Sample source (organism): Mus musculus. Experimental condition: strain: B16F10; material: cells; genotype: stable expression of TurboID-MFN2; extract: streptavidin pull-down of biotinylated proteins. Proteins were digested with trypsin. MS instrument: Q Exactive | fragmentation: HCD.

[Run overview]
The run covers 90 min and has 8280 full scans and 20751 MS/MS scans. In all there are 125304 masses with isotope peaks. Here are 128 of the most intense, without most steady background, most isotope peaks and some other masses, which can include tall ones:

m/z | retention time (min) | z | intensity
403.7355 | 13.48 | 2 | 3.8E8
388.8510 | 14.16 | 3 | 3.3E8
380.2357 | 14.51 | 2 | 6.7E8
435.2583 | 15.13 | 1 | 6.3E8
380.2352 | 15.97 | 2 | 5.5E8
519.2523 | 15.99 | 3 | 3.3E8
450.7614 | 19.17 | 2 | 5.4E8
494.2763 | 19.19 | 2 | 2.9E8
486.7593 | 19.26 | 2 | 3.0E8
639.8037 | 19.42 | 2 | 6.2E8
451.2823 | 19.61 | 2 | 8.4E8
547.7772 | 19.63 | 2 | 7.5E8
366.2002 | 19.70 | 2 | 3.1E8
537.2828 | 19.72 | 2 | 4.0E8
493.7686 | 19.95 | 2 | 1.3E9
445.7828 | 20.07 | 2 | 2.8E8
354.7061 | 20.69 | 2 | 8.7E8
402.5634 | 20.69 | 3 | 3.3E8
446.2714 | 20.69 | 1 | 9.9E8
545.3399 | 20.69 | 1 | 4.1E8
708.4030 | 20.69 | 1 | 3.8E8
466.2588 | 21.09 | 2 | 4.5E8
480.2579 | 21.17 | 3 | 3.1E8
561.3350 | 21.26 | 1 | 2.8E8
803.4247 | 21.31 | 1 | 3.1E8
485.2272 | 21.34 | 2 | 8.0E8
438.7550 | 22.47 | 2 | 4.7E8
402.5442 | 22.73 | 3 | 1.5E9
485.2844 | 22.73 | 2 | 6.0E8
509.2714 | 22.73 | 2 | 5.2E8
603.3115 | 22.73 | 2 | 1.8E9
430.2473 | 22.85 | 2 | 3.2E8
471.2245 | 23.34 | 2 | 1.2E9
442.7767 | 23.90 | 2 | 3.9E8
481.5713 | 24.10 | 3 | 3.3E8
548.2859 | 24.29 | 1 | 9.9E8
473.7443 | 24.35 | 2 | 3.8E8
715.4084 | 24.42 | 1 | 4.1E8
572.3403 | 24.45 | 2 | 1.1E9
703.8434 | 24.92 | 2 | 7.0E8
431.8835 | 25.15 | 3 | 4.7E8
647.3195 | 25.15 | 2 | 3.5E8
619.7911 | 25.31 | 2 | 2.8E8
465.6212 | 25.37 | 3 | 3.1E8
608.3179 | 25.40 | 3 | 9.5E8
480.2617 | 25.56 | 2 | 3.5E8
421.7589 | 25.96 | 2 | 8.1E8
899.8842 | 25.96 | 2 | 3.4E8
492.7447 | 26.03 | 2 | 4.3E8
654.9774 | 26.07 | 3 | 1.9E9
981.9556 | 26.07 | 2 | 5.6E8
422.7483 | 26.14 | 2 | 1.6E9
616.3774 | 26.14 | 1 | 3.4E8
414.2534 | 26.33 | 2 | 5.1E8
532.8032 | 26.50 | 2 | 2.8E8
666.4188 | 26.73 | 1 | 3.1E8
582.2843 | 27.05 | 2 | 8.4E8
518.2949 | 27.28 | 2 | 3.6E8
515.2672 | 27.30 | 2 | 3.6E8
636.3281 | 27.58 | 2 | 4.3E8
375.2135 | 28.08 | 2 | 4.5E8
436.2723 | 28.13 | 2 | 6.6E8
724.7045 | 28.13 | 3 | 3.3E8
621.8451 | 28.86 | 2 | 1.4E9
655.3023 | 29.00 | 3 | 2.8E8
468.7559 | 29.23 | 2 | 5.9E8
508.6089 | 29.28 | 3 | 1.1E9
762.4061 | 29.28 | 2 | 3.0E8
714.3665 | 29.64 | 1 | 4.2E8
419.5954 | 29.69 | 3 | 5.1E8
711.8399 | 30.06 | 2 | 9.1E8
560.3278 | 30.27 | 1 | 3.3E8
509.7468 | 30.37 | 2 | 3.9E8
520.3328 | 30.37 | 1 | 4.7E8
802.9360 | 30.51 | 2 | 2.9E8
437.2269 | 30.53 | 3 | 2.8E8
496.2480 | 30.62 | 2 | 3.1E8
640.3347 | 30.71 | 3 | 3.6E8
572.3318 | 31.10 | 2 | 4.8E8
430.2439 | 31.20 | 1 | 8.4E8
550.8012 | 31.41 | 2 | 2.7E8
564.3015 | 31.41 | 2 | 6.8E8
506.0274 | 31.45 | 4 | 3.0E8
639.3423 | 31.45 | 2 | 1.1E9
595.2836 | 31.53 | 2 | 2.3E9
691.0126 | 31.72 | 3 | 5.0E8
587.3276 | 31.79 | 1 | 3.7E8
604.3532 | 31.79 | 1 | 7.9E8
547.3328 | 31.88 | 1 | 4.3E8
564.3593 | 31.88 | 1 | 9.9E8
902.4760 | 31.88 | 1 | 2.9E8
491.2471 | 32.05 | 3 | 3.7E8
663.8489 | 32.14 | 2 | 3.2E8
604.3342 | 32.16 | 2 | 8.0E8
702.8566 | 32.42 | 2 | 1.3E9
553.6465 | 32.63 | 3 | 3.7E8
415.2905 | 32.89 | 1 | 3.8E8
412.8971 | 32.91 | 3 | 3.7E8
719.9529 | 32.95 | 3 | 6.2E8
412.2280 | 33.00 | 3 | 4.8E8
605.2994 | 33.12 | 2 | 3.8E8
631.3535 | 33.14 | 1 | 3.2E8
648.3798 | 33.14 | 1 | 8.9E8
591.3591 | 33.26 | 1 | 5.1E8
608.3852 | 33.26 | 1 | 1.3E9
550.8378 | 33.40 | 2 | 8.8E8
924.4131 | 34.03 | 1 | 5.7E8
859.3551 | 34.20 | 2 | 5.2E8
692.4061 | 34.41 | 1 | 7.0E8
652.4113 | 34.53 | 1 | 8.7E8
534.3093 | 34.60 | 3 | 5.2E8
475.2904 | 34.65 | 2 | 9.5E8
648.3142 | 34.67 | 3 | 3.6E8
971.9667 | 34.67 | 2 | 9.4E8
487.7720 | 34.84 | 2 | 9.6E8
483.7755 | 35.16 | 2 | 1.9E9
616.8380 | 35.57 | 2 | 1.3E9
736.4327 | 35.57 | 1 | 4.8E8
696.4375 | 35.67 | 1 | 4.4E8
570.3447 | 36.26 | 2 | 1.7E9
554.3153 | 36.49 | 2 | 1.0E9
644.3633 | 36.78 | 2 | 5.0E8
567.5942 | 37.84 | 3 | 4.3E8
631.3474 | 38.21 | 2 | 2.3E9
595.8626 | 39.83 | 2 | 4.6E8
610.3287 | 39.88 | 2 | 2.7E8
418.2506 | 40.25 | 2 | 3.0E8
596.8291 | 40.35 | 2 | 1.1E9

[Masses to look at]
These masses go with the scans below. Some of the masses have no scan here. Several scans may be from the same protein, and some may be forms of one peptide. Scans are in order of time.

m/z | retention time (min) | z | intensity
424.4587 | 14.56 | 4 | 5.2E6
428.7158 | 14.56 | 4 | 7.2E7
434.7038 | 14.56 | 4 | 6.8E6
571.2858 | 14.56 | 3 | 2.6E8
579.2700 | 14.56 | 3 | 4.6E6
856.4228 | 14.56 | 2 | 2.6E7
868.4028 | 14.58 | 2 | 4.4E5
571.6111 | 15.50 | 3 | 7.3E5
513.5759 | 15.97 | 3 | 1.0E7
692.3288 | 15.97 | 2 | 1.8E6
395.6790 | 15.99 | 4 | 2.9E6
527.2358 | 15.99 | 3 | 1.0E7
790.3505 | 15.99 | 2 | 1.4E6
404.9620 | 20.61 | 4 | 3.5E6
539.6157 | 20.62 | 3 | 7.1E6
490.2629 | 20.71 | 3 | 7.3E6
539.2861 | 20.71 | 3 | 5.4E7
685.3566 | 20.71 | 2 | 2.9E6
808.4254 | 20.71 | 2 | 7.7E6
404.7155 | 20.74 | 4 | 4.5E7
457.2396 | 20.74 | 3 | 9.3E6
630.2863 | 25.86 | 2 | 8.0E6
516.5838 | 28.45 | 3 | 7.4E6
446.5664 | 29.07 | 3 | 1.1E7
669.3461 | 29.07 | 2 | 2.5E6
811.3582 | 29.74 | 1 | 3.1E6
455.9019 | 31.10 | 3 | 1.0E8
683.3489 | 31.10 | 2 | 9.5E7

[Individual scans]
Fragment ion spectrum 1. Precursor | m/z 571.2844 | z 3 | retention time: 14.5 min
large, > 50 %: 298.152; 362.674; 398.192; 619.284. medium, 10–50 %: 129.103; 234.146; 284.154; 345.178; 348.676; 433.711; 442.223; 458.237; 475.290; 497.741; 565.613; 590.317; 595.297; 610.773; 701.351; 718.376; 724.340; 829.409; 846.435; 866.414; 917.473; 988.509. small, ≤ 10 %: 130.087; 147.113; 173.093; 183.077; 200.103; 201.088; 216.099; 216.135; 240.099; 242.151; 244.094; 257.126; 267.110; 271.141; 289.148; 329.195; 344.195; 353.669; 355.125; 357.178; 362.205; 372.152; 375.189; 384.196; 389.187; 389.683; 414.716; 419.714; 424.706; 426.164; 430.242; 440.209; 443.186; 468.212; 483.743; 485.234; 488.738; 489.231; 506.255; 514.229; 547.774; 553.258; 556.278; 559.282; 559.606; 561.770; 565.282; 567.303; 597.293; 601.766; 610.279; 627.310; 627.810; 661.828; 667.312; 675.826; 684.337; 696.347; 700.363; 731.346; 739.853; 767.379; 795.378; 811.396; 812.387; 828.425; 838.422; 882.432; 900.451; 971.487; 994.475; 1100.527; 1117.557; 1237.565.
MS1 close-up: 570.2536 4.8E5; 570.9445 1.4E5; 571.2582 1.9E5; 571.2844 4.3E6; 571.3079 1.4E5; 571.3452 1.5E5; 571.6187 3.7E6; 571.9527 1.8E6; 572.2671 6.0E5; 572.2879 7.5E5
Explained peaks: 147.113 -> y(1) +K; 234.146 -> y(2) +S; 362.205 -> y(3) +Q; 475.290 -> y(4) +L; 590.317 -> y(5) +D; 718.376 -> y(6) +Q; 846.435 -> y(7) +Q; 917.473 -> y(8) +A; 988.509 -> y(9) +A; 1117.557 -> y(10) +E; 559.282 -> y(10)(2+); 627.810 -> y(11)(2+) +H; 329.195 -> b(3) +RTA; 458.237 -> b(4) +E; 595.297 -> b(5) +H; 298.152 -> b(5)(2+); 724.340 -> b(6) +E; 362.674 -> b(6)(2+); 795.378 -> b(7) +A; 398.192 -> b(7)(2+); 866.414 -> b(8) +A; 433.711 -> b(8)(2+); 994.475 -> b(9) +Q; 497.741 -> b(9)(2+); 561.770 -> b(10)(2+) +Q; 1237.565 -> b(11) +D; 619.284 -> b(11)(2+); 675.826 -> b(12)(2+) +L; 739.853 -> b(13)(2+) +Q; 129.103 -> y(1)-18; 130.087 -> y(1)-17; 216.135 -> y(2)-18; 344.195 -> y(3)-18; 345.178 -> y(3)-17; 173.093 -> y(3)-17(2+); 700.363 -> y(6)-18; 701.351 -> y(6)-17; 828.425 -> y(7)-18; 829.409 -> y(7)-17; 414.716 -> y(7)-18(2+); 900.451 -> y(8)-17; 971.487 -> y(9)-17; 1100.527 -> y(10)-17; 289.148 -> b(5)-18(2+); 353.669 -> b(6)-18(2+); 389.187 -> b(7)-18(2+); 389.683 -> b(7)-17(2+); 424.706 -> b(8)-18(2+); 488.738 -> b(9)-18(2+); 489.231 -> b(9)-17(2+); 553.258 -> b(10)-17(2+); 610.279 -> b(11)-18(2+); 610.773 -> b(11)-17(2+); 667.312 -> b(12)-17(2+); 731.346 -> b(13)-17(2+); 430.242 -> a(4); 567.303 -> a(5); 696.347 -> a(6); 767.379 -> a(7); 838.422 -> a(8); 565.282 -> prec-18(3+); 565.613 -> prec-17(3+); 183.077 -> internal-AE-18; 200.103 -> internal-AQ; 201.088 -> internal-AE; 216.099 -> internal-QS; 242.151 -> internal-LQ; 244.094 -> internal-QD; 257.126 -> internal-QQ; 267.110 -> internal-EH; 271.141 -> internal-AAQ; 357.178 -> internal-QDL; 372.152 -> internal-QQD; 485.234 -> internal-QQDL
Best candidate: RTAEHEAAQQDLQSK
Reliability: 0.99
Protein: Kinectin (Ktn1, Q61595)

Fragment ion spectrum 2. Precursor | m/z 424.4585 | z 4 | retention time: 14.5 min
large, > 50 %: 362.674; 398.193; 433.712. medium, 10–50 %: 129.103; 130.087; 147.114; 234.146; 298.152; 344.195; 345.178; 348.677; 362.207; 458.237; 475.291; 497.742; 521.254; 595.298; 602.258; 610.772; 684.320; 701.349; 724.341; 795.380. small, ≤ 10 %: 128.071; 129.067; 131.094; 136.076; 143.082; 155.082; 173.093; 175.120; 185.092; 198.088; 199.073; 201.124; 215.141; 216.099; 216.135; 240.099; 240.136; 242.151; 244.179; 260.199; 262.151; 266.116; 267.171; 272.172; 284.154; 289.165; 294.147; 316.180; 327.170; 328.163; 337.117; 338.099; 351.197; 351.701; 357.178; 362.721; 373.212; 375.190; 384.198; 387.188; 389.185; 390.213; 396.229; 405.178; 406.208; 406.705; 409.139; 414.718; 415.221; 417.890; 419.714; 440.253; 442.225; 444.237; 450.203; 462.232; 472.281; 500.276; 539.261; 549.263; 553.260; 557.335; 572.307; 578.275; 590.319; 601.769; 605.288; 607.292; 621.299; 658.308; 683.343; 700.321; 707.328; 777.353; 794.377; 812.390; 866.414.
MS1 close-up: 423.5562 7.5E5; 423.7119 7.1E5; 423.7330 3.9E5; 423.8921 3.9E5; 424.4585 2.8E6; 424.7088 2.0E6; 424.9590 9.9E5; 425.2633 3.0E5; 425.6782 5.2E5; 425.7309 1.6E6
Compared with scan 1, this peptide measures about 17.03 Da lighter. Recurring here: scan 1's b(8), b(8)(2+), b(9)(2+), y(1), y(2), y(3), y(4) and y(5). Moved by the same mass, divided by the ion's charge: that scan's b(10)(2+) to 553.260, b(11)(2+) to 610.772, y(6) to 701.349.
Explained peaks: 147.114 -> y(1) +K; 234.146 -> y(2) +S; 362.207 -> y(3) +Q; 475.291 -> y(4) +L; 590.319 -> y(5) +D; 701.349 -> y(6) +Q[-17.0265]; 458.237 -> b(4); 595.298 -> b(5) +H; 298.152 -> b(5)(2+); 724.341 -> b(6) +E; 362.674 -> b(6)(2+); 795.380 -> b(7) +A; 398.193 -> b(7)(2+); 866.414 -> b(8) +A; 433.712 -> b(8)(2+); 497.742 -> b(9)(2+) +Q; 553.260 -> b(10)(2+) +Q[-17.0265]; 610.772 -> b(11)(2+) +D; 129.103 -> y(1)-18; 130.087 -> y(1)-17; 216.135 -> y(2)-18; 344.195 -> y(3)-18; 345.178 -> y(3)-17; 173.093 -> y(3)-17(2+); 572.307 -> y(5)-18; 683.343 -> y(6)-18; 684.320 -> y(6)-17; 812.390 -> y(7)-17; 406.208 -> y(7)-18(2+); 578.275 -> b(5)-17; 389.185 -> b(7)-18(2+); 601.769 -> b(11)-18(2+); 602.258 -> b(11)-17(2+); 658.308 -> b(12)-18(2+); 143.082 -> internal-AA; 198.088 -> internal-QS-18; 216.099 -> internal-QS; 240.099 -> internal-QQ[-17.0265]; 242.151 -> internal-LQ; 357.178 -> internal-DLQ; 406.705 -> y(7)-18(2+)+i
Best candidate: RTAEHEAAQQ[-17.0265]DLQSK
Reliability: 0.75
Protein: Kinectin (Ktn1, Q61595), if the peptide is right

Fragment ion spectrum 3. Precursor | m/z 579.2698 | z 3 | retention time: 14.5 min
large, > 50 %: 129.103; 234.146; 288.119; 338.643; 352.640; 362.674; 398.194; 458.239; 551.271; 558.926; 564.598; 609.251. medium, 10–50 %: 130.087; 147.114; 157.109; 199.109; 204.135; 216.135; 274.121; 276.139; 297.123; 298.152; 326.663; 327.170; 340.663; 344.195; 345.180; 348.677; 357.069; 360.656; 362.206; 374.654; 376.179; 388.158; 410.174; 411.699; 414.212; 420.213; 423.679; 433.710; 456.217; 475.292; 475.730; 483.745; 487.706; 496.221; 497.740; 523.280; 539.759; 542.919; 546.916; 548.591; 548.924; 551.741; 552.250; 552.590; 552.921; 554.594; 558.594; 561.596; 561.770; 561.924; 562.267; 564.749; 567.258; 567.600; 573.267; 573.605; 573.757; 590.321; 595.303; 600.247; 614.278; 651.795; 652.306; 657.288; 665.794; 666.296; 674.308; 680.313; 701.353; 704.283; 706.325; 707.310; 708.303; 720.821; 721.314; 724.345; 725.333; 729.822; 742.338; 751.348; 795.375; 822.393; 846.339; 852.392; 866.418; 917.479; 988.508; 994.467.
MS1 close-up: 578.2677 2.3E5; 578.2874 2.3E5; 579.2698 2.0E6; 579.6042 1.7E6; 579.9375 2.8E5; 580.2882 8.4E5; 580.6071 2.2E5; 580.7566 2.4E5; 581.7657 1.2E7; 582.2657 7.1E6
Relative to scan 1, this peptide measures about 23.96 Da heavier. Shared peaks include scan 1's b(8)(2+), b(9), b(9)(2+), b(10)(2+), y(1), y(2), y(3) and y(4). Moved by the same mass: scan 1's y(5) to 614.278, y(6) to 742.338.
Explained peaks: 147.114 -> y(1) +K; 234.146 -> y(2) +S; 362.206 -> y(3) +Q; 475.292 -> y(4) +L; 614.278 -> y(5) +D[+23.9581]; 742.338 -> y(6) +Q; 458.239 -> b(4); 595.303 -> b(5) +H; 298.152 -> b(5)(2+); 724.345 -> b(6) +E; 362.674 -> b(6)(2+); 795.375 -> b(7) +A; 398.194 -> b(7)(2+); 866.418 -> b(8) +A; 433.710 -> b(8)(2+); 994.467 -> b(9) +Q; 497.740 -> b(9)(2+); 561.770 -> b(10)(2+) +Q; 129.103 -> y(1)-18; 130.087 -> y(1)-17; 216.135 -> y(2)-18; 344.195 -> y(3)-18; 345.180 -> y(3)-17; 852.392 -> y(7)-18; 706.325 -> b(6)-18; 707.310 -> b(6)-17; 573.267 -> prec-18(3+); 573.605 -> prec-17(3+)
Best candidate: RTAEHEAAQQDLQSK with an aluminium ion in place of three protons (+23.958 Da) (unlocalised)
Reliability: 0.90
Protein: Kinectin (Ktn1, Q61595)

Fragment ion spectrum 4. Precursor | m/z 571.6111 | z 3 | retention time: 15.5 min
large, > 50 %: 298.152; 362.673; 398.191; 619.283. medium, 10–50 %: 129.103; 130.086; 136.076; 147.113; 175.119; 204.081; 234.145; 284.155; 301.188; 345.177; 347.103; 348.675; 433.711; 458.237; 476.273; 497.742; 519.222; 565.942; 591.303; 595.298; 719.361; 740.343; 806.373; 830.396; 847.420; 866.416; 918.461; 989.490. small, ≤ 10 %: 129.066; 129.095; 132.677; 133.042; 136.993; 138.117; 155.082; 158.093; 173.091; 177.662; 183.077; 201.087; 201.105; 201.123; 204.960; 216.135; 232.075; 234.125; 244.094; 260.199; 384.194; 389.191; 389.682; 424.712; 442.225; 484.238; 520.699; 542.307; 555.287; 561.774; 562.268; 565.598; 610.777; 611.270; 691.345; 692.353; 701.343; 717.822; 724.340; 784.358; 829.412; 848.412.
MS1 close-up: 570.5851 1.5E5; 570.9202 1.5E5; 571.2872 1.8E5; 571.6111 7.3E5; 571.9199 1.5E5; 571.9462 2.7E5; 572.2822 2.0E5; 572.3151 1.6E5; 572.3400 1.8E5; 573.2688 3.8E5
Compared with scan 1, this peptide measures about 0.98 Da heavier. Recurring here: that scan's b(7)(2+), b(8), b(8)(2+), b(9)(2+), b(10)(2+), b(11)(2+), y(1) and y(2). Shifted by that mass, divided by the ion's charge: scan 1's b(13)(2+) to 740.343, y(4) to 476.273, y(5) to 591.303, y(6) to 719.361, y(7) to 847.420.
Explained peaks: 147.113 -> y(1) +K; 234.145 -> y(2) +S; 476.273 -> y(4) +LQ[+0.9840]; 591.303 -> y(5) +D; 719.361 -> y(6) +Q; 847.420 -> y(7) +Q; 918.461 -> y(8) +A; 989.490 -> y(9) +A; 458.237 -> b(4); 595.298 -> b(5) +H; 298.152 -> b(5)(2+); 724.340 -> b(6) +E; 362.673 -> b(6)(2+); 398.191 -> b(7)(2+) +A; 866.416 -> b(8) +A; 433.711 -> b(8)(2+); 497.742 -> b(9)(2+) +Q; 561.774 -> b(10)(2+) +Q; 619.283 -> b(11)(2+) +D; 740.343 -> b(13)(2+) +LQ[+0.9840]; 129.103 -> y(1)-18; 130.086 -> y(1)-17; 216.135 -> y(2)-18; 345.177 -> y(3)-18; 173.091 -> y(3)-18(2+); 701.343 -> y(6)-18; 829.412 -> y(7)-18; 830.396 -> y(7)-17; 389.191 -> b(7)-18(2+); 389.682 -> b(7)-17(2+); 848.412 -> b(8)-18; 610.777 -> b(11)-17(2+); 565.942 -> prec-17(3+); 183.077 -> internal-AE-18; 201.087 -> internal-AE; 244.094 -> internal-QD
Best candidate: RTAEHEAAQQDLQ[+0.9840]SK
Reliability: 0.98
Protein: Kinectin (Ktn1, Q61595)

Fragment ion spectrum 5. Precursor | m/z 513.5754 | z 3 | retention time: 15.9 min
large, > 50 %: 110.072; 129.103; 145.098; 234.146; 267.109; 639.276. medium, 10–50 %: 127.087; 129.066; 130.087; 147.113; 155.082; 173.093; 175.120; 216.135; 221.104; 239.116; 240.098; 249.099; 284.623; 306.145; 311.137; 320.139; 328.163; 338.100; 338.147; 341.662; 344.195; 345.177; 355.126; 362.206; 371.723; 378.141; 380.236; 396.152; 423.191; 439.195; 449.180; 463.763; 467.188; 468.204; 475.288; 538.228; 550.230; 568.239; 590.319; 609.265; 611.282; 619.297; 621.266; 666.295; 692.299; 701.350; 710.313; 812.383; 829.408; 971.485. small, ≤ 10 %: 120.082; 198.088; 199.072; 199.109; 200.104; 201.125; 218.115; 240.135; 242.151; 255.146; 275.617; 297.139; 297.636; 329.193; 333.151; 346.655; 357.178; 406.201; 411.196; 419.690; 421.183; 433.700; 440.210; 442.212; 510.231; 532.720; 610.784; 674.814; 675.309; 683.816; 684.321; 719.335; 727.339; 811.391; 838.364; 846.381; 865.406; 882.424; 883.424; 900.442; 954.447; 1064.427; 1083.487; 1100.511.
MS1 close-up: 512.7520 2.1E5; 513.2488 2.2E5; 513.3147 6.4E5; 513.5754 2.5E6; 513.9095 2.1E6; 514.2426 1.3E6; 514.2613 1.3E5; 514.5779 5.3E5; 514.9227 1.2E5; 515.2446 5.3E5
Compared with scan 1, this peptide measures about 173.13 Da lighter. Recurring here: scan 1's y(1), y(2), y(3), y(4) and y(5). Moved by the same mass, divided by the ion's charge: scan 1's b(11) to 1064.427 (b(10) here), b(11)(2+) to 532.720 (b(10)(2+) here).
Explained peaks: 147.113 -> y(1) +K; 234.146 -> y(2) +S; 362.206 -> y(3) +Q; 475.288 -> y(4) +L; 590.319 -> y(5) +D; 701.350 -> y(6) +Q[-17.0265]; 829.408 -> y(7) +Q; 900.442 -> y(8) +A; 971.485 -> y(9) +A; 619.297 -> y(11)(2+) +HE; 683.816 -> y(12)(2+) +E; 719.335 -> y(13)(2+) +A; 173.093 -> b(2) +TA; 439.195 -> b(4) +EH; 568.239 -> b(5) +E; 284.623 -> b(5)(2+); 639.276 -> b(6) +A; 320.139 -> b(6)(2+); 710.313 -> b(7) +A; 838.364 -> b(8) +Q; 419.690 -> b(8)(2+); 1064.427 -> b(10) +Q[-17.0265]D; 532.720 -> b(10)(2+); 129.103 -> y(1)-18; 130.087 -> y(1)-17; 216.135 -> y(2)-18; 344.195 -> y(3)-18; 345.177 -> y(3)-17; 684.321 -> y(6)-17; 811.391 -> y(7)-18; 812.383 -> y(7)-17; 406.201 -> y(7)-18(2+); 883.424 -> y(8)-17; 442.212 -> y(8)-17(2+); 954.447 -> y(9)-17; 610.784 -> y(11)-17(2+); 674.814 -> y(12)-18(2+); 675.309 -> y(12)-17(2+); 155.082 -> b(2)-18; 421.183 -> b(4)-18; 550.230 -> b(5)-18; 275.617 -> b(5)-18(2+); 621.266 -> b(6)-18; 311.137 -> b(6)-18(2+); 692.299 -> b(7)-18; 346.655 -> b(7)-18(2+); 145.098 -> a(2); 611.282 -> a(6); 200.104 -> internal-AQ; 239.116 -> internal-EH-28; 240.098 -> internal-QQ[-17.0265]; 242.151 -> internal-LQ; 249.099 -> internal-EH-18; 267.109 -> internal-EH; 338.147 -> internal-AEH; 355.126 -> internal-QQ[-17.0265]D; 357.178 -> internal-DLQ; 378.141 -> internal-EHE-18; 396.152 -> internal-EHE; 467.188 -> internal-AEHE; 110.072 -> H immonium
Best candidate: TAEHEAAQQ[-17.0265]DLQSK
Reliability: 0.90
Protein: Kinectin (Ktn1, Q61595)

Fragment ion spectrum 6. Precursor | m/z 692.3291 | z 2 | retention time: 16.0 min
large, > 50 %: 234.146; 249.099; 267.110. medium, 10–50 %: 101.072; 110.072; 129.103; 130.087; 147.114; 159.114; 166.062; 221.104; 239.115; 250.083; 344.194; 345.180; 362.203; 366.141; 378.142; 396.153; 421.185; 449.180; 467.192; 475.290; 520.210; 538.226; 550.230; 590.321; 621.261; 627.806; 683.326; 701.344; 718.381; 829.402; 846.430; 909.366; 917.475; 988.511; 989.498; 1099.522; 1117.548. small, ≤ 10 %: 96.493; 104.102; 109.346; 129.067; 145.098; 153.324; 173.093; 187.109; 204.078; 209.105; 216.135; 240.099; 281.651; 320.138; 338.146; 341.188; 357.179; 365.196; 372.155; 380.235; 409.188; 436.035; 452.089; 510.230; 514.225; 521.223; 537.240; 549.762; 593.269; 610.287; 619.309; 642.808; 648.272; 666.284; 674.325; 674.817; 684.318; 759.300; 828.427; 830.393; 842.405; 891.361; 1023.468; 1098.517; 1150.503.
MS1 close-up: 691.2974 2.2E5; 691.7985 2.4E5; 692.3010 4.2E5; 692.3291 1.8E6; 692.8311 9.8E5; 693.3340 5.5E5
Compared with scan 1, this peptide measures about 328.19 Da lighter. Recurring here: that scan's y(4), y(5), y(6), y(7), y(8), y(9), y(10) and y(11)(2+). Shifted by that mass: scan 1's b(5) to 267.110 (b(2) here), b(6) to 396.153 (b(3) here), b(7) to 467.192 (b(4) here), b(8) to 538.226 (b(5) here), b(9) to 666.284 (b(6) here).
Explained peaks: 147.114 -> y(1) +K; 234.146 -> y(2) +S; 362.203 -> y(3) +Q; 475.290 -> y(4) +L; 590.321 -> y(5) +D; 718.381 -> y(6) +Q; 846.430 -> y(7) +Q; 917.475 -> y(8) +A; 988.511 -> y(9) +A; 1117.548 -> y(10) +E; 627.806 -> y(11)(2+) +H; 267.110 -> b(2) +EH; 396.153 -> b(3) +E; 467.192 -> b(4) +A; 538.226 -> b(5) +A; 666.284 -> b(6) +Q; 909.366 -> b(8) +QD; 1150.503 -> b(10) +LQ; 129.103 -> y(1)-18; 130.087 -> y(1)-17; 216.135 -> y(2)-18; 344.194 -> y(3)-18; 345.180 -> y(3)-17; 701.344 -> y(6)-17; 828.427 -> y(7)-18; 829.402 -> y(7)-17; 1099.522 -> y(10)-18; 249.099 -> b(2)-18; 378.142 -> b(3)-18; 449.180 -> b(4)-18; 520.210 -> b(5)-18; 648.272 -> b(6)-18; 891.361 -> b(8)-18; 239.115 -> a(2); 510.230 -> a(5); 683.326 -> prec-18(2+); 320.138 -> internal-HEA-18; 338.146 -> internal-HEA; 357.179 -> internal-QDL; 372.155 -> internal-QQD; 409.188 -> internal-HEAA; 101.072 -> Q immonium; 110.072 -> H immonium
Best candidate: EHEAAQQDLQSK
Reliability: 0.99
Protein: Kinectin (Ktn1, Q61595)

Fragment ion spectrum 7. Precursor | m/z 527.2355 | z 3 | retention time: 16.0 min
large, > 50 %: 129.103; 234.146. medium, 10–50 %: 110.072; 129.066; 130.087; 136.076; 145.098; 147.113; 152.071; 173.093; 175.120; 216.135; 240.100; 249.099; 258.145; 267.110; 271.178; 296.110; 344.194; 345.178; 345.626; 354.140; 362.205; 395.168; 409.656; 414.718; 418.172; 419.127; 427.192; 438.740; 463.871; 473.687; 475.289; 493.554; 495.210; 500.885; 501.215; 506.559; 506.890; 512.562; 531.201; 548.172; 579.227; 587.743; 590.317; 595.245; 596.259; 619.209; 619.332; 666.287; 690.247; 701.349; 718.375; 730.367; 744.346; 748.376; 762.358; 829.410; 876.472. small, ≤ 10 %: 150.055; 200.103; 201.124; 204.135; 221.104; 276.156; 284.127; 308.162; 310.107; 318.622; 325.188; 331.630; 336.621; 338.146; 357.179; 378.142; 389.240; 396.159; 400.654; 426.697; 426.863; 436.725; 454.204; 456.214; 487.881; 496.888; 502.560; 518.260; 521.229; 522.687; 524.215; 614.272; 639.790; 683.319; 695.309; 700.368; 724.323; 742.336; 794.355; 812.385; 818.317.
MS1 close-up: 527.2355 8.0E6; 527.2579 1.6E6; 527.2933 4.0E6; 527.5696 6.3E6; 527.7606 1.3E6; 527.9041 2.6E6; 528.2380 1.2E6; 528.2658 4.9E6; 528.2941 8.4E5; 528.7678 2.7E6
Relative to scan 3, the neutral mass is about 156.10 Da lighter. The peaks in common include scan 3's y(1), y(2), y(3), y(4), y(5) and y(6).
Explained peaks: 147.113 -> y(1) +K; 234.146 -> y(2) +S; 362.205 -> y(3) +Q; 475.289 -> y(4) +L; 614.272 -> y(5) +D[+23.9581]; 742.336 -> y(6) +Q; 639.790 -> y(11)(2+); 426.863 -> y(11)(3+); 493.554 -> y(13)(3+) +AE; 173.093 -> b(2) +TA; 129.103 -> y(1)-18; 130.087 -> y(1)-17; 216.135 -> y(2)-18; 344.194 -> y(3)-18; 345.178 -> y(3)-17; 596.259 -> y(5)-18; 724.323 -> y(6)-18; 426.697 -> y(7)-18(2+); 695.309 -> y(12)-18(2+); 284.127 -> b(3)-18; 145.098 -> a(2); 521.229 -> prec-18(3+); 338.146 -> internal-AEH; 110.072 -> H immonium
Best candidate: TAEHEAAQQDLQSK, carrying an aluminium ion in place of three protons (+23.958 Da) at an undetermined site
Reliability: 0.90
Protein: Kinectin (Ktn1, Q61595)

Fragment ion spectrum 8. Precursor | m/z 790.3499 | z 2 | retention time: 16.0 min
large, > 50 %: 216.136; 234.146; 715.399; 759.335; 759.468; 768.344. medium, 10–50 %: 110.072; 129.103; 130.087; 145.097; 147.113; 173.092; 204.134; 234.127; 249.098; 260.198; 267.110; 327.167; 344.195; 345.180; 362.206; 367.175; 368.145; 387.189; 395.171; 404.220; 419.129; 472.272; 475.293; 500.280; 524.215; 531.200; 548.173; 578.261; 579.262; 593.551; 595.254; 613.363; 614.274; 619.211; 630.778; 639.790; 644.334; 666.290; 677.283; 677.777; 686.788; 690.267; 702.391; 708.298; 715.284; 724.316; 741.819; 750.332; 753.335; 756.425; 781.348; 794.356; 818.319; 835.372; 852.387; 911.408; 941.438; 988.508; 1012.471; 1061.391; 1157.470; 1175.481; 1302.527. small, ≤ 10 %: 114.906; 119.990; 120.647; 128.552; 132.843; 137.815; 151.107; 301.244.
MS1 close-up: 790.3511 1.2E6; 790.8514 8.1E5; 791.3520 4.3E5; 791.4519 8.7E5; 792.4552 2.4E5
Same neutral mass as scan 7, in a different charge state and at about the same time. Recurring here: that scan's b(2), y(1), y(2), y(3), y(4), y(5) and y(11)(2+).
Explained peaks: 147.113 -> y(1) +K; 234.146 -> y(2) +S; 362.206 -> y(3) +Q; 475.293 -> y(4) +L; 614.274 -> y(5) +D[+23.9581]; 941.438 -> y(8) +AQQ; 1012.471 -> y(9) +A; 639.790 -> y(11)(2+) +HE; 173.092 -> b(2) +TA; 129.103 -> y(1)-18; 130.087 -> y(1)-17; 216.136 -> y(2)-18; 344.195 -> y(3)-18; 345.180 -> y(3)-17; 724.316 -> y(6)-18; 852.387 -> y(7)-18; 630.778 -> y(11)-18(2+); 708.298 -> b(13)-18(2+); 145.097 -> a(2); 781.348 -> prec-18(2+); 110.072 -> H immonium
Best candidate: TAEHEAAQQDLQSK + an aluminium ion in place of three protons (+23.958 Da) (site open)
Reliability: 0.90
Protein: Kinectin (Ktn1, Q61595)

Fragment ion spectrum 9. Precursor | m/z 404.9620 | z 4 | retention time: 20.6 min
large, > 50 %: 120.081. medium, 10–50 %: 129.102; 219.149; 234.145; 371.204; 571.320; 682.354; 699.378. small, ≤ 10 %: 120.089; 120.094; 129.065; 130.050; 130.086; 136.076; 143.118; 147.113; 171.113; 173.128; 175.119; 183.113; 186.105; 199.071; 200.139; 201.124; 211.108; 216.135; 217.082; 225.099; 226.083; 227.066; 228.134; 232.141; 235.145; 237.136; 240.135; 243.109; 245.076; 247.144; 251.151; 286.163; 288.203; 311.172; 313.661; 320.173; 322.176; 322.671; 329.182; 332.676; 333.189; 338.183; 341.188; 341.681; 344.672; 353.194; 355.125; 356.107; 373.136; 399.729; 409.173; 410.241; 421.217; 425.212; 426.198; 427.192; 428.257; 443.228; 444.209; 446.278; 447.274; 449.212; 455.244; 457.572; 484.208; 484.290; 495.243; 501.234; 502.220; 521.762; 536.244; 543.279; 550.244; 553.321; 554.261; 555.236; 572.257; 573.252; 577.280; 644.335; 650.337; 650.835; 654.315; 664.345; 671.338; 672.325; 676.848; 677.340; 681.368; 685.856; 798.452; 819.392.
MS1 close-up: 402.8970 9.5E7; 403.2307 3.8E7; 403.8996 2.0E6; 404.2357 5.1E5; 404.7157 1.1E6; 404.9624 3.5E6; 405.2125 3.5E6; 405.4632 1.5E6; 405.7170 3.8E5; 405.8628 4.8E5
Explained peaks: 147.113 -> y(1) +K; 234.145 -> y(2) +S; 371.204 -> y(3) +H; 186.105 -> y(3)(2+); 484.290 -> y(4) +L; 571.320 -> y(5) +S; 286.163 -> y(5)(2+); 699.378 -> y(6) +Q; 798.452 -> y(7) +V; 399.729 -> y(7)(2+); 521.762 -> y(9)(2+) +N[+0.9840]E; 650.337 -> y(11)(2+) +KE; 685.856 -> y(12)(2+) +A; 457.572 -> y(12)(3+); 247.144 -> b(2) +FV; 446.278 -> b(4) +AK; 819.392 -> b(7) +EN[+0.9840]E; 129.102 -> y(1)-18; 130.086 -> y(1)-17; 216.135 -> y(2)-18; 353.194 -> y(3)-18; 681.368 -> y(6)-18; 682.354 -> y(6)-17; 341.188 -> y(6)-18(2+); 341.681 -> y(6)-17(2+); 455.244 -> y(8)-18(2+); 577.280 -> y(10)-18(2+); 676.848 -> y(12)-18(2+); 677.340 -> y(12)-17(2+); 219.149 -> a(2); 143.118 -> internal-VA-28; 171.113 -> internal-VA; 173.128 -> internal-SL-28; 183.113 -> internal-SL-18; 200.139 -> internal-AK; 201.124 -> internal-SL; 217.082 -> internal-EN[+0.9840]-28; 225.099 -> internal-HS; 227.066 -> internal-EN[+0.9840]-18; 228.134 -> internal-VQ; 245.076 -> internal-EN[+0.9840]; 251.151 -> internal-LH; 311.172 -> internal-AKE-18; 320.173 -> internal-SLH-18; 329.182 -> internal-AKE; 338.183 -> internal-SLH; 425.212 -> internal-SLHS; 444.209 -> internal-AKEN[+0.9840]; 120.081 -> F immonium; 650.835 -> y(11)(2+)+i
Best candidate: FVAKEN[+0.9840]EVQSLHSK
Reliability: 0.95
Protein: Kinectin (Ktn1, Q61595)

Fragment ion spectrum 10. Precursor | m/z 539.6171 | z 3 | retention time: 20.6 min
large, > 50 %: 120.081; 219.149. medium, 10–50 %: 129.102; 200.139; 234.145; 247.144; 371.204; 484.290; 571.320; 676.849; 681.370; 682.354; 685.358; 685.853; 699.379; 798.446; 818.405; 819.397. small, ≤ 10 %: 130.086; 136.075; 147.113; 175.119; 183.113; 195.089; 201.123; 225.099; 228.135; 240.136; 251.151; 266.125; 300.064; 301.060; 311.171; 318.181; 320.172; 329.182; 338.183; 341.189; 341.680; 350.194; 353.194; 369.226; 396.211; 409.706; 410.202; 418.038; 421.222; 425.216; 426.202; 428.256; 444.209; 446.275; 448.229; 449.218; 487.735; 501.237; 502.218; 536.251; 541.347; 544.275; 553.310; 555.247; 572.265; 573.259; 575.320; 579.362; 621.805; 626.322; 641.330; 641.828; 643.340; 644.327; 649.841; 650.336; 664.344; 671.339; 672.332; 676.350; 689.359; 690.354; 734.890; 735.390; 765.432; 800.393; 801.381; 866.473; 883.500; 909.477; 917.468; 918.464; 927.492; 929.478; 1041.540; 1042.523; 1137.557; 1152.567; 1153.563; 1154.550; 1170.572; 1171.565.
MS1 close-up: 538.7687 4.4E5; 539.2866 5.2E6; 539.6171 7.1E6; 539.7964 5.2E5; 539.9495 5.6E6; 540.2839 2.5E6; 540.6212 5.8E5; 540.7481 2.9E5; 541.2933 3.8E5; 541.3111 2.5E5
Explained peaks: 147.113 -> y(1) +K; 234.145 -> y(2) +S; 371.204 -> y(3) +H; 484.290 -> y(4) +L; 571.320 -> y(5) +S; 699.379 -> y(6) +Q; 350.194 -> y(6)(2+); 798.446 -> y(7) +V; 927.492 -> y(8) +E; 1041.540 -> y(9) +N; 1170.572 -> y(10) +E; 649.841 -> y(11)(2+) +K; 685.358 -> y(12)(2+) +A; 734.890 -> y(13)(2+) +V; 247.144 -> b(2) +FV; 318.181 -> b(3) +A; 446.275 -> b(4) +K; 575.320 -> b(5) +E; 689.359 -> b(6) +N; 818.405 -> b(7) +E; 409.706 -> b(7)(2+); 917.468 -> b(8) +V; 129.102 -> y(1)-18; 130.086 -> y(1)-17; 353.194 -> y(3)-18; 553.310 -> y(5)-18; 681.370 -> y(6)-18; 682.354 -> y(6)-17; 341.189 -> y(6)-18(2+); 341.680 -> y(6)-17(2+); 909.477 -> y(8)-18; 1152.567 -> y(10)-18; 641.330 -> y(11)-17(2+); 676.350 -> y(12)-18(2+); 676.849 -> y(12)-17(2+); 672.332 -> b(6)-17; 800.393 -> b(7)-18; 801.381 -> b(7)-17; 219.149 -> a(2); 183.113 -> internal-SL-18; 200.139 -> internal-AK; 201.123 -> internal-SL; 225.099 -> internal-HS; 228.135 -> internal-VQ; 251.151 -> internal-LH; 311.171 -> internal-AKE-18; 320.172 -> internal-SLH-18; 329.182 -> internal-AKE; 338.183 -> internal-SLH; 425.216 -> internal-SLHS; 444.209 -> internal-EVQS; 120.081 -> F immonium; 641.828 -> y(11)-17(2+)+i; 735.390 -> y(13)(2+)+i; 918.464 -> b(8)+i; 1153.563 -> y(10)-18+i
Best candidate: FVAKENEVQSLHSK as its M+1 isotope
Reliability: 0.90
Protein: Kinectin (Ktn1, Q61595)

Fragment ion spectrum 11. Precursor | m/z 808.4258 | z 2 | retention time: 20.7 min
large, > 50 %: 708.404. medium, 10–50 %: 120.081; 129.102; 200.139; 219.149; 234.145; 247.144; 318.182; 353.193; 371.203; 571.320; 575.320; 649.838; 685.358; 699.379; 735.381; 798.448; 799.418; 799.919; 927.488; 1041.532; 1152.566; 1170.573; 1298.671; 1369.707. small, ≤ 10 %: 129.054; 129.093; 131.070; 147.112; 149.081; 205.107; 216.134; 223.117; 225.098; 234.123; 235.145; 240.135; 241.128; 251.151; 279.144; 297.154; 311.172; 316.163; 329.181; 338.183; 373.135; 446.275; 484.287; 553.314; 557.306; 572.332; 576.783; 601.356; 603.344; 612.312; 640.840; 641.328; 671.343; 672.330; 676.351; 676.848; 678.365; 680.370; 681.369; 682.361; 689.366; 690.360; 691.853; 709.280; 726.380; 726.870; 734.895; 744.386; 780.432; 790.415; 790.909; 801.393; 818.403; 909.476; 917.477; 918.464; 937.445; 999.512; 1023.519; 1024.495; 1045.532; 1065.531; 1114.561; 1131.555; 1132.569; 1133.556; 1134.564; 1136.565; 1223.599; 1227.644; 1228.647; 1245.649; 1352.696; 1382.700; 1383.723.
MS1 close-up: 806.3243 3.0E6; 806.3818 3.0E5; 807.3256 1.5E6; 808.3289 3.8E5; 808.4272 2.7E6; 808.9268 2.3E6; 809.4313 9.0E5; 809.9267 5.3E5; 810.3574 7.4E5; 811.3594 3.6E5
Relative to scan 9, the neutral mass is about 0.98 Da lighter. Recurring here: scan 9's b(4), y(1), y(2), y(3), y(4), y(5), y(6) and y(7). Shifted by that mass, divided by the ion's charge: scan 9's b(7) to 818.403, y(11)(2+) to 649.838, y(12)(2+) to 685.358.
Explained peaks: 147.112 -> y(1) +K; 234.145 -> y(2) +S; 371.203 -> y(3) +H; 484.287 -> y(4) +L; 571.320 -> y(5) +S; 699.379 -> y(6) +Q; 798.448 -> y(7) +V; 927.488 -> y(8) +E; 1041.532 -> y(9) +N; 1170.573 -> y(10) +E; 1298.671 -> y(11) +K; 649.838 -> y(11)(2+); 1369.707 -> y(12) +A; 685.358 -> y(12)(2+); 734.895 -> y(13)(2+) +V; 247.144 -> b(2) +FV; 318.182 -> b(3) +A; 446.275 -> b(4) +K; 575.320 -> b(5) +E; 689.366 -> b(6) +N; 818.403 -> b(7) +E; 917.477 -> b(8) +V; 1045.532 -> b(9) +Q; 1132.569 -> b(10) +S; 1245.649 -> b(11) +L; 1382.700 -> b(12) +H; 691.853 -> b(12)(2+); 735.381 -> b(13)(2+) +S; 129.102 -> y(1)-18; 216.134 -> y(2)-18; 353.193 -> y(3)-18; 553.314 -> y(5)-18; 681.369 -> y(6)-18; 780.432 -> y(7)-18; 909.476 -> y(8)-18; 1023.519 -> y(9)-18; 1024.495 -> y(9)-17; 1152.566 -> y(10)-18; 576.783 -> y(10)-18(2+); 640.840 -> y(11)-18(2+); 641.328 -> y(11)-17(2+); 676.351 -> y(12)-18(2+); 676.848 -> y(12)-17(2+); 557.306 -> b(5)-18; 672.330 -> b(6)-17; 1114.561 -> b(10)-18; 1227.644 -> b(11)-18; 219.149 -> a(2); 790.415 -> a(7); 799.418 -> prec-18(2+); 799.919 -> prec-17(2+); 200.139 -> internal-AK; 225.098 -> internal-HS; 251.151 -> internal-LH; 311.172 -> internal-AKE-18; 329.181 -> internal-AKE; 338.183 -> internal-SLH; 373.135 -> internal-ENE; 120.081 -> F immonium; 1228.647 -> b(11)-18+i
Best candidate: FVAKENEVQSLHSK
Reliability: 0.99
Protein: Kinectin (Ktn1, Q61595)

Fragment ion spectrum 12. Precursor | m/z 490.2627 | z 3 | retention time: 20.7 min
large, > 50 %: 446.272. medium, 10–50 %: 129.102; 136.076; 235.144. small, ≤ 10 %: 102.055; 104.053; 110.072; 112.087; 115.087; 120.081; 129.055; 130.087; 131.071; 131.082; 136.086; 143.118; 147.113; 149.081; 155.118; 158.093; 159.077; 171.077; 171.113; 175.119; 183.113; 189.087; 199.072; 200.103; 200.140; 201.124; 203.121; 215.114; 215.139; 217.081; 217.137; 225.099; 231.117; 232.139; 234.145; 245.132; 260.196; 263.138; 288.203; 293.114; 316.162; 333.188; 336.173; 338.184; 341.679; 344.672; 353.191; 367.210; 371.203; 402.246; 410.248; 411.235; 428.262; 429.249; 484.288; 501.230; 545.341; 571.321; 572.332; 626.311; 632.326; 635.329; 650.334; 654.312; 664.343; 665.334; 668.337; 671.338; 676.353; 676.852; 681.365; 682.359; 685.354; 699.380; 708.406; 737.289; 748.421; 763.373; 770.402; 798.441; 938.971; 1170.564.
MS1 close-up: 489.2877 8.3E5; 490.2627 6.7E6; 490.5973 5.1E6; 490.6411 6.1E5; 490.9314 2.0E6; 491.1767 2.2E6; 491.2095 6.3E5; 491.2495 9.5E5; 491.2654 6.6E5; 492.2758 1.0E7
Relative to scan 11, the neutral mass is about 147.07 Da lighter. The two peak together, so the shorter may have broken off the longer in the ion source. Recurring here: scan 11's y(2), y(3), y(4), y(5), y(6), y(7), y(10) and y(12)(2+). Moved by the same mass: that scan's b(3) to 171.113 (b(2) here), b(7) to 671.338 (b(6) here), b(8) to 770.402 (b(7) here).
Explained peaks: 147.113 -> y(1) +K; 234.145 -> y(2) +S; 371.203 -> y(3) +H; 484.288 -> y(4) +L; 571.321 -> y(5) +S; 699.380 -> y(6) +Q; 798.441 -> y(7) +V; 1170.564 -> y(10) +ENE; 685.354 -> y(12)(2+) +AK; 171.113 -> b(2) +VA; 671.338 -> b(6); 336.173 -> b(6)(2+); 770.402 -> b(7) +V; 129.102 -> y(1)-18; 130.087 -> y(1)-17; 353.191 -> y(3)-18; 681.365 -> y(6)-18; 682.359 -> y(6)-17; 341.679 -> y(6)-17(2+); 676.353 -> y(12)-18(2+); 676.852 -> y(12)-17(2+); 263.138 -> b(5)-17(2+); 654.312 -> b(6)-17; 143.118 -> a(2); 338.184 -> internal-SLH; 501.230 -> internal-KENE; 102.055 -> E immonium; 110.072 -> H immonium
Best candidate: VAKENEVQSLHSK
Reliability: 0.99
Protein: Kinectin (Ktn1, Q61595)

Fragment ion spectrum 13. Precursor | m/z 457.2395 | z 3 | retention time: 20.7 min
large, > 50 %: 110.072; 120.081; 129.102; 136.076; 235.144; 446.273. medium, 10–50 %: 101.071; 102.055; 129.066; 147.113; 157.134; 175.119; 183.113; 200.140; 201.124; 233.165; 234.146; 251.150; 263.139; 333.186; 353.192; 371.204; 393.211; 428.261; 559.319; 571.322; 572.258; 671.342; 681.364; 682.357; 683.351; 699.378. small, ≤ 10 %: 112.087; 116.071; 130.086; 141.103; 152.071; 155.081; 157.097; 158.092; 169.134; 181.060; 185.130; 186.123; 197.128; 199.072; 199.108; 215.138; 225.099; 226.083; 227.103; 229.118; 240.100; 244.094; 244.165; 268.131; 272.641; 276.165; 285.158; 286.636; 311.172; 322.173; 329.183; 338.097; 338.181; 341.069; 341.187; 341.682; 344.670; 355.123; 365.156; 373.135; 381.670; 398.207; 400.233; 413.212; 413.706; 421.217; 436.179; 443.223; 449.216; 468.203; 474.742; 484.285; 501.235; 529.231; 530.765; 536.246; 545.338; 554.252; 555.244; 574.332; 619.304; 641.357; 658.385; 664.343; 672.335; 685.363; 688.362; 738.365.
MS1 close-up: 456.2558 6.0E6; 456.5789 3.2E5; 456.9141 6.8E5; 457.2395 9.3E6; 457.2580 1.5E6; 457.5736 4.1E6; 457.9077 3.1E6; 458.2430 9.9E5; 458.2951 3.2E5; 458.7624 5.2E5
Relative to scan 12, this peptide measures about 99.07 Da lighter. The two peak together, so the shorter may have broken off the longer in the ion source. The peaks in common include scan 12's y(1), y(2), y(3), y(4), y(5) and y(6). Shifted by that mass, divided by the ion's charge: scan 12's b(6) to 572.258 (b(5) here), b(6)(2+) to 286.636 (b(5)(2+) here), b(7) to 671.342 (b(6) here).
Explained peaks: 147.113 -> y(1) +K; 234.146 -> y(2) +S; 371.204 -> y(3) +H; 484.285 -> y(4) +L; 571.322 -> y(5) +S; 699.378 -> y(6) +Q; 200.140 -> b(2) +AK; 329.183 -> b(3) +E; 443.223 -> b(4) +N; 572.258 -> b(5) +E; 286.636 -> b(5)(2+); 671.342 -> b(6) +V; 129.102 -> y(1)-18; 130.086 -> y(1)-17; 353.192 -> y(3)-18; 681.364 -> y(6)-18; 682.357 -> y(6)-17; 341.187 -> y(6)-18(2+); 341.682 -> y(6)-17(2+); 183.113 -> b(2)-17; 311.172 -> b(3)-18; 554.252 -> b(5)-18; 555.244 -> b(5)-17; 338.181 -> internal-SLH; 355.123 -> internal-ENE-18; 373.135 -> internal-ENE; 101.071 -> Q immonium; 102.055 -> E immonium; 110.072 -> H immonium
Best candidate: AKENEVQSLHSK
Reliability: 0.99
Protein: Kinectin (Ktn1, Q61595)

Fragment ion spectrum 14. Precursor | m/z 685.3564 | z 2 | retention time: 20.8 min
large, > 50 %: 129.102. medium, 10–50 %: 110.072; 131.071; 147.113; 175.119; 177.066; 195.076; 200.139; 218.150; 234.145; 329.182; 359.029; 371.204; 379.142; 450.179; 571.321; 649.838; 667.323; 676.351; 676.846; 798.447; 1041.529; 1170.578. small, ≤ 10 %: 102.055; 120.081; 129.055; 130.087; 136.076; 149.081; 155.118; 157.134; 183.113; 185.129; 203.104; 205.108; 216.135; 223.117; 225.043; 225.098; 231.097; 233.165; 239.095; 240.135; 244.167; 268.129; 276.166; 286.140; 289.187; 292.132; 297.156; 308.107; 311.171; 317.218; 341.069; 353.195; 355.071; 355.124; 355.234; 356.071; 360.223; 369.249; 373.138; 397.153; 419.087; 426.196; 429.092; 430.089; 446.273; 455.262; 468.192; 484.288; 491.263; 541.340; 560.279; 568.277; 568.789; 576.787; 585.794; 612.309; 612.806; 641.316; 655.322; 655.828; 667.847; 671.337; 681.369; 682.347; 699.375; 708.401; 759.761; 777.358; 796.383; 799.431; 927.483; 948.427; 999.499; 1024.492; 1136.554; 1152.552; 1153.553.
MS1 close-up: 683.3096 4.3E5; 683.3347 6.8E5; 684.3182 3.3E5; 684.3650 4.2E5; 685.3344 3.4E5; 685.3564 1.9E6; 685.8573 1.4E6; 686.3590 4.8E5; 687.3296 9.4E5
The same neutral mass as scan 13, at another charge and at about the same time. The peaks in common include that scan's b(3), b(6), y(1), y(2), y(3), y(4), y(5) and y(6).
Explained peaks: 147.113 -> y(1) +K; 234.145 -> y(2) +S; 371.204 -> y(3) +H; 484.288 -> y(4) +L; 571.321 -> y(5) +S; 699.375 -> y(6) +Q; 798.447 -> y(7) +V; 927.483 -> y(8) +E; 1041.529 -> y(9) +N; 1170.578 -> y(10) +E; 585.794 -> y(10)(2+); 649.838 -> y(11)(2+) +K; 200.139 -> b(2) +AK; 329.182 -> b(3) +E; 671.337 -> b(6) +NEV; 999.499 -> b(9) +QSL; 568.789 -> b(10)(2+) +H; 612.309 -> b(11)(2+) +S; 129.102 -> y(1)-18; 130.087 -> y(1)-17; 216.135 -> y(2)-18; 353.195 -> y(3)-18; 681.369 -> y(6)-18; 682.347 -> y(6)-17; 1152.552 -> y(10)-18; 1153.553 -> y(10)-17; 576.787 -> y(10)-18(2+); 183.113 -> b(2)-17; 311.171 -> b(3)-18; 426.196 -> b(4)-17; 560.279 -> b(10)-17(2+); 676.351 -> prec-18(2+); 676.846 -> prec-17(2+); 355.124 -> internal-ENE-18; 373.138 -> internal-ENE; 102.055 -> E immonium; 110.072 -> H immonium; 612.806 -> b(11)(2+)+i
Best candidate: AKENEVQSLHSK
Reliability: 0.99
Protein: Kinectin (Ktn1, Q61595)

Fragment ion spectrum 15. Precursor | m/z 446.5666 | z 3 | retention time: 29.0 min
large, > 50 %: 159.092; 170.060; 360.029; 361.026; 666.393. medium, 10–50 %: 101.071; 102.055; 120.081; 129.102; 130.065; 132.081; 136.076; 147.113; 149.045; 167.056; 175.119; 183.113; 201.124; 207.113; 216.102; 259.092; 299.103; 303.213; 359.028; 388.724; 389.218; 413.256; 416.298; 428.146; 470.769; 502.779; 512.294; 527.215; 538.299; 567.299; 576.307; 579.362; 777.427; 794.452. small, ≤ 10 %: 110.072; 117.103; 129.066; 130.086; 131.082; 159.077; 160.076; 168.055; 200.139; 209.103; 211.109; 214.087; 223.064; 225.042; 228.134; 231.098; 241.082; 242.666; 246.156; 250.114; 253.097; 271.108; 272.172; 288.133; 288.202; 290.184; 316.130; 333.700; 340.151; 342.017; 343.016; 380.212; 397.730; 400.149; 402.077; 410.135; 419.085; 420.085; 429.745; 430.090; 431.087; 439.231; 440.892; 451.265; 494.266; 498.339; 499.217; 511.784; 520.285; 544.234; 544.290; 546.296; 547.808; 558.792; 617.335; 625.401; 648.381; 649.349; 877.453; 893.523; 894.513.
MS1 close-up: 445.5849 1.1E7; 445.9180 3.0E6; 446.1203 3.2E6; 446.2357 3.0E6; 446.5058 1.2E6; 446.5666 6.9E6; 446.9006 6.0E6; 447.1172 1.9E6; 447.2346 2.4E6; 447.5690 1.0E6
Explained peaks: 147.113 -> y(1) +K; 303.213 -> y(2) +R; 416.298 -> y(3) +I; 579.362 -> y(4) +Y; 290.184 -> y(4)(2+); 666.393 -> y(5) +S; 333.700 -> y(5)(2+); 794.452 -> y(6) +Q; 397.730 -> y(6)(2+); 893.523 -> y(7) +V; 511.784 -> y(8)(2+) +E; 576.307 -> y(9)(2+) +E; 316.130 -> b(2) +WE; 129.102 -> y(1)-18; 130.086 -> y(1)-17; 200.139 -> y(3)-17(2+); 648.381 -> y(5)-18; 777.427 -> y(6)-17; 388.724 -> y(6)-18(2+); 389.218 -> y(6)-17(2+); 502.779 -> y(8)-18(2+); 567.299 -> y(9)-18(2+); 288.133 -> a(2); 440.892 -> prec-17(3+); 520.285 -> internal-SYIR; 101.071 -> Q immonium; 102.055 -> E immonium; 136.076 -> Y immonium; 159.092 -> W immonium
Best candidate: WEEVQSYIRK
Reliability: 0.99
Protein: Kinectin (Ktn1, Q61595)

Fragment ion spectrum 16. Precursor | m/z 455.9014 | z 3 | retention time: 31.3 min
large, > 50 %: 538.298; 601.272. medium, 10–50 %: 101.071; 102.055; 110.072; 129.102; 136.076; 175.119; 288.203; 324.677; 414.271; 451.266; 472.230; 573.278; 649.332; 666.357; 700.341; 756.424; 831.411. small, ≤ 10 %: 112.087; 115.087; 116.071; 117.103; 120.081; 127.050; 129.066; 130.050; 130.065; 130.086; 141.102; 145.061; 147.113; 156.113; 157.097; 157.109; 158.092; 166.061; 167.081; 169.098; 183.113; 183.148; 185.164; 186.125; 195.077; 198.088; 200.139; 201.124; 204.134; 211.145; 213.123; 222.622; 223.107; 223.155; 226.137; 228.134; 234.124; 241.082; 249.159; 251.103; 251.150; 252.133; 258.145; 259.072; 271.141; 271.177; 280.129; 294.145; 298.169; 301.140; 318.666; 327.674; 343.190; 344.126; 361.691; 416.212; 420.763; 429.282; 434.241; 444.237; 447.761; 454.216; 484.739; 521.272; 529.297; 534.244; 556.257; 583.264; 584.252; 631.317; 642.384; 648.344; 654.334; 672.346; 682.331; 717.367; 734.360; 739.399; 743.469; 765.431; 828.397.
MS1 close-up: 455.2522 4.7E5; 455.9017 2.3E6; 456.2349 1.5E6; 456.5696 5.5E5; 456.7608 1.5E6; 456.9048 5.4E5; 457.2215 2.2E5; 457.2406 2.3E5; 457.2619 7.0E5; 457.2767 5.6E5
Explained peaks: 175.119 -> y(1) +R; 288.203 -> y(2) +I; 451.266 -> y(3) +Y; 226.137 -> y(3)(2+); 538.298 -> y(4) +S; 666.357 -> y(5) +Q; 765.431 -> y(6) +V; 343.190 -> b(2) +RW; 472.230 -> b(3) +E; 601.272 -> b(4) +E; 301.140 -> b(4)(2+); 700.341 -> b(5) +V; 828.397 -> b(6) +Q; 157.109 -> y(1)-18; 158.092 -> y(1)-17; 271.177 -> y(2)-17; 434.241 -> y(3)-17; 521.272 -> y(4)-17; 648.344 -> y(5)-18; 649.332 -> y(5)-17; 324.677 -> y(5)-18(2+); 454.216 -> b(3)-18; 583.264 -> b(4)-18; 584.252 -> b(4)-17; 682.331 -> b(5)-18; 444.237 -> a(3); 573.278 -> a(4); 672.346 -> a(5); 200.139 -> internal-VQ-28; 223.107 -> internal-SY-28; 228.134 -> internal-VQ; 251.103 -> internal-SY; 101.071 -> Q immonium; 102.055 -> E immonium; 112.087 -> R-17 immonium; 136.076 -> Y immonium
Best candidate: RWEEVQSYIR
Reliability: 0.99
Protein: Kinectin (Ktn1, Q61595)

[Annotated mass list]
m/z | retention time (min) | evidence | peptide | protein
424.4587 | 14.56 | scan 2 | RTAEHEAAQQ[-17.0265]DLQSK (uncertain) | Ktn1, if the peptide is right
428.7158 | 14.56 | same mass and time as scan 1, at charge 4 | RTAEHEAAQQDLQSK | Ktn1
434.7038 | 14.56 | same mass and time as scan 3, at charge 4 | RTAEHEAAQQDLQSK with an aluminium ion in place of three protons (+23.958 Da); the site is not settled | Ktn1
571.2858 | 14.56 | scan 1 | RTAEHEAAQQDLQSK | Ktn1
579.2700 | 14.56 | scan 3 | RTAEHEAAQQDLQSK with an aluminium ion in place of three protons (+23.958 Da); the site is not settled | Ktn1
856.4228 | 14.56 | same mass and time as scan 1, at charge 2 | RTAEHEAAQQDLQSK | Ktn1
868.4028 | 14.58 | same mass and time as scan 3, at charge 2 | RTAEHEAAQQDLQSK plus an aluminium ion in place of three protons (+23.958 Da), site not determined | Ktn1
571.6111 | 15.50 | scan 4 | RTAEHEAAQQDLQ[+0.9840]SK | Ktn1
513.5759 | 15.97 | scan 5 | TAEHEAAQQ[-17.0265]DLQSK | Ktn1
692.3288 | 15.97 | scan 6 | EHEAAQQDLQSK | Ktn1
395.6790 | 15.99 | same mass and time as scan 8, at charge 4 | TAEHEAAQQDLQSK, carrying an aluminium ion in place of three protons (+23.958 Da) at an undetermined site | Ktn1
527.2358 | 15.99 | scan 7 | TAEHEAAQQDLQSK plus an aluminium ion in place of three protons (+23.958 Da), site not determined | Ktn1
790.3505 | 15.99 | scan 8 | TAEHEAAQQDLQSK + an aluminium ion in place of three protons (+23.958 Da) (site open) | Ktn1
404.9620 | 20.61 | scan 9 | FVAKEN[+0.9840]EVQSLHSK | Ktn1
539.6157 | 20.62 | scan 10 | FVAKENEVQSLHSK as its M+1 isotope | Ktn1
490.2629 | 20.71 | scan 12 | VAKENEVQSLHSK | Ktn1
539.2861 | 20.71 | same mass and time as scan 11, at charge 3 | FVAKENEVQSLHSK | Ktn1
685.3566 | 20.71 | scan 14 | AKENEVQSLHSK | Ktn1
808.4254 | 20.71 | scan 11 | FVAKENEVQSLHSK | Ktn1
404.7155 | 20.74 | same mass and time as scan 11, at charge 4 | FVAKENEVQSLHSK | Ktn1
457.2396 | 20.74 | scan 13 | AKENEVQSLHSK | Ktn1
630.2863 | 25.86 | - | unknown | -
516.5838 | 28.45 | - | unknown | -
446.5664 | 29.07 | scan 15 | WEEVQSYIRK | Ktn1
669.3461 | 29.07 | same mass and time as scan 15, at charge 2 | WEEVQSYIRK | Ktn1
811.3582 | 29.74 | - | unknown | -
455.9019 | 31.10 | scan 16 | RWEEVQSYIR | Ktn1
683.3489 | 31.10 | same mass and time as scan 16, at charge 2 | RWEEVQSYIR | Ktn1

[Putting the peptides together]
- Scans 1, 3, 4, 5, 6, 7, 8, 9, 10, 11, 12, 13, 14, 15 and 16: 8 peptides of Kinectin (Ktn1, Q61595). These scans cover residues 499-538 of its 1327 residues. Scan 2 may belong here too.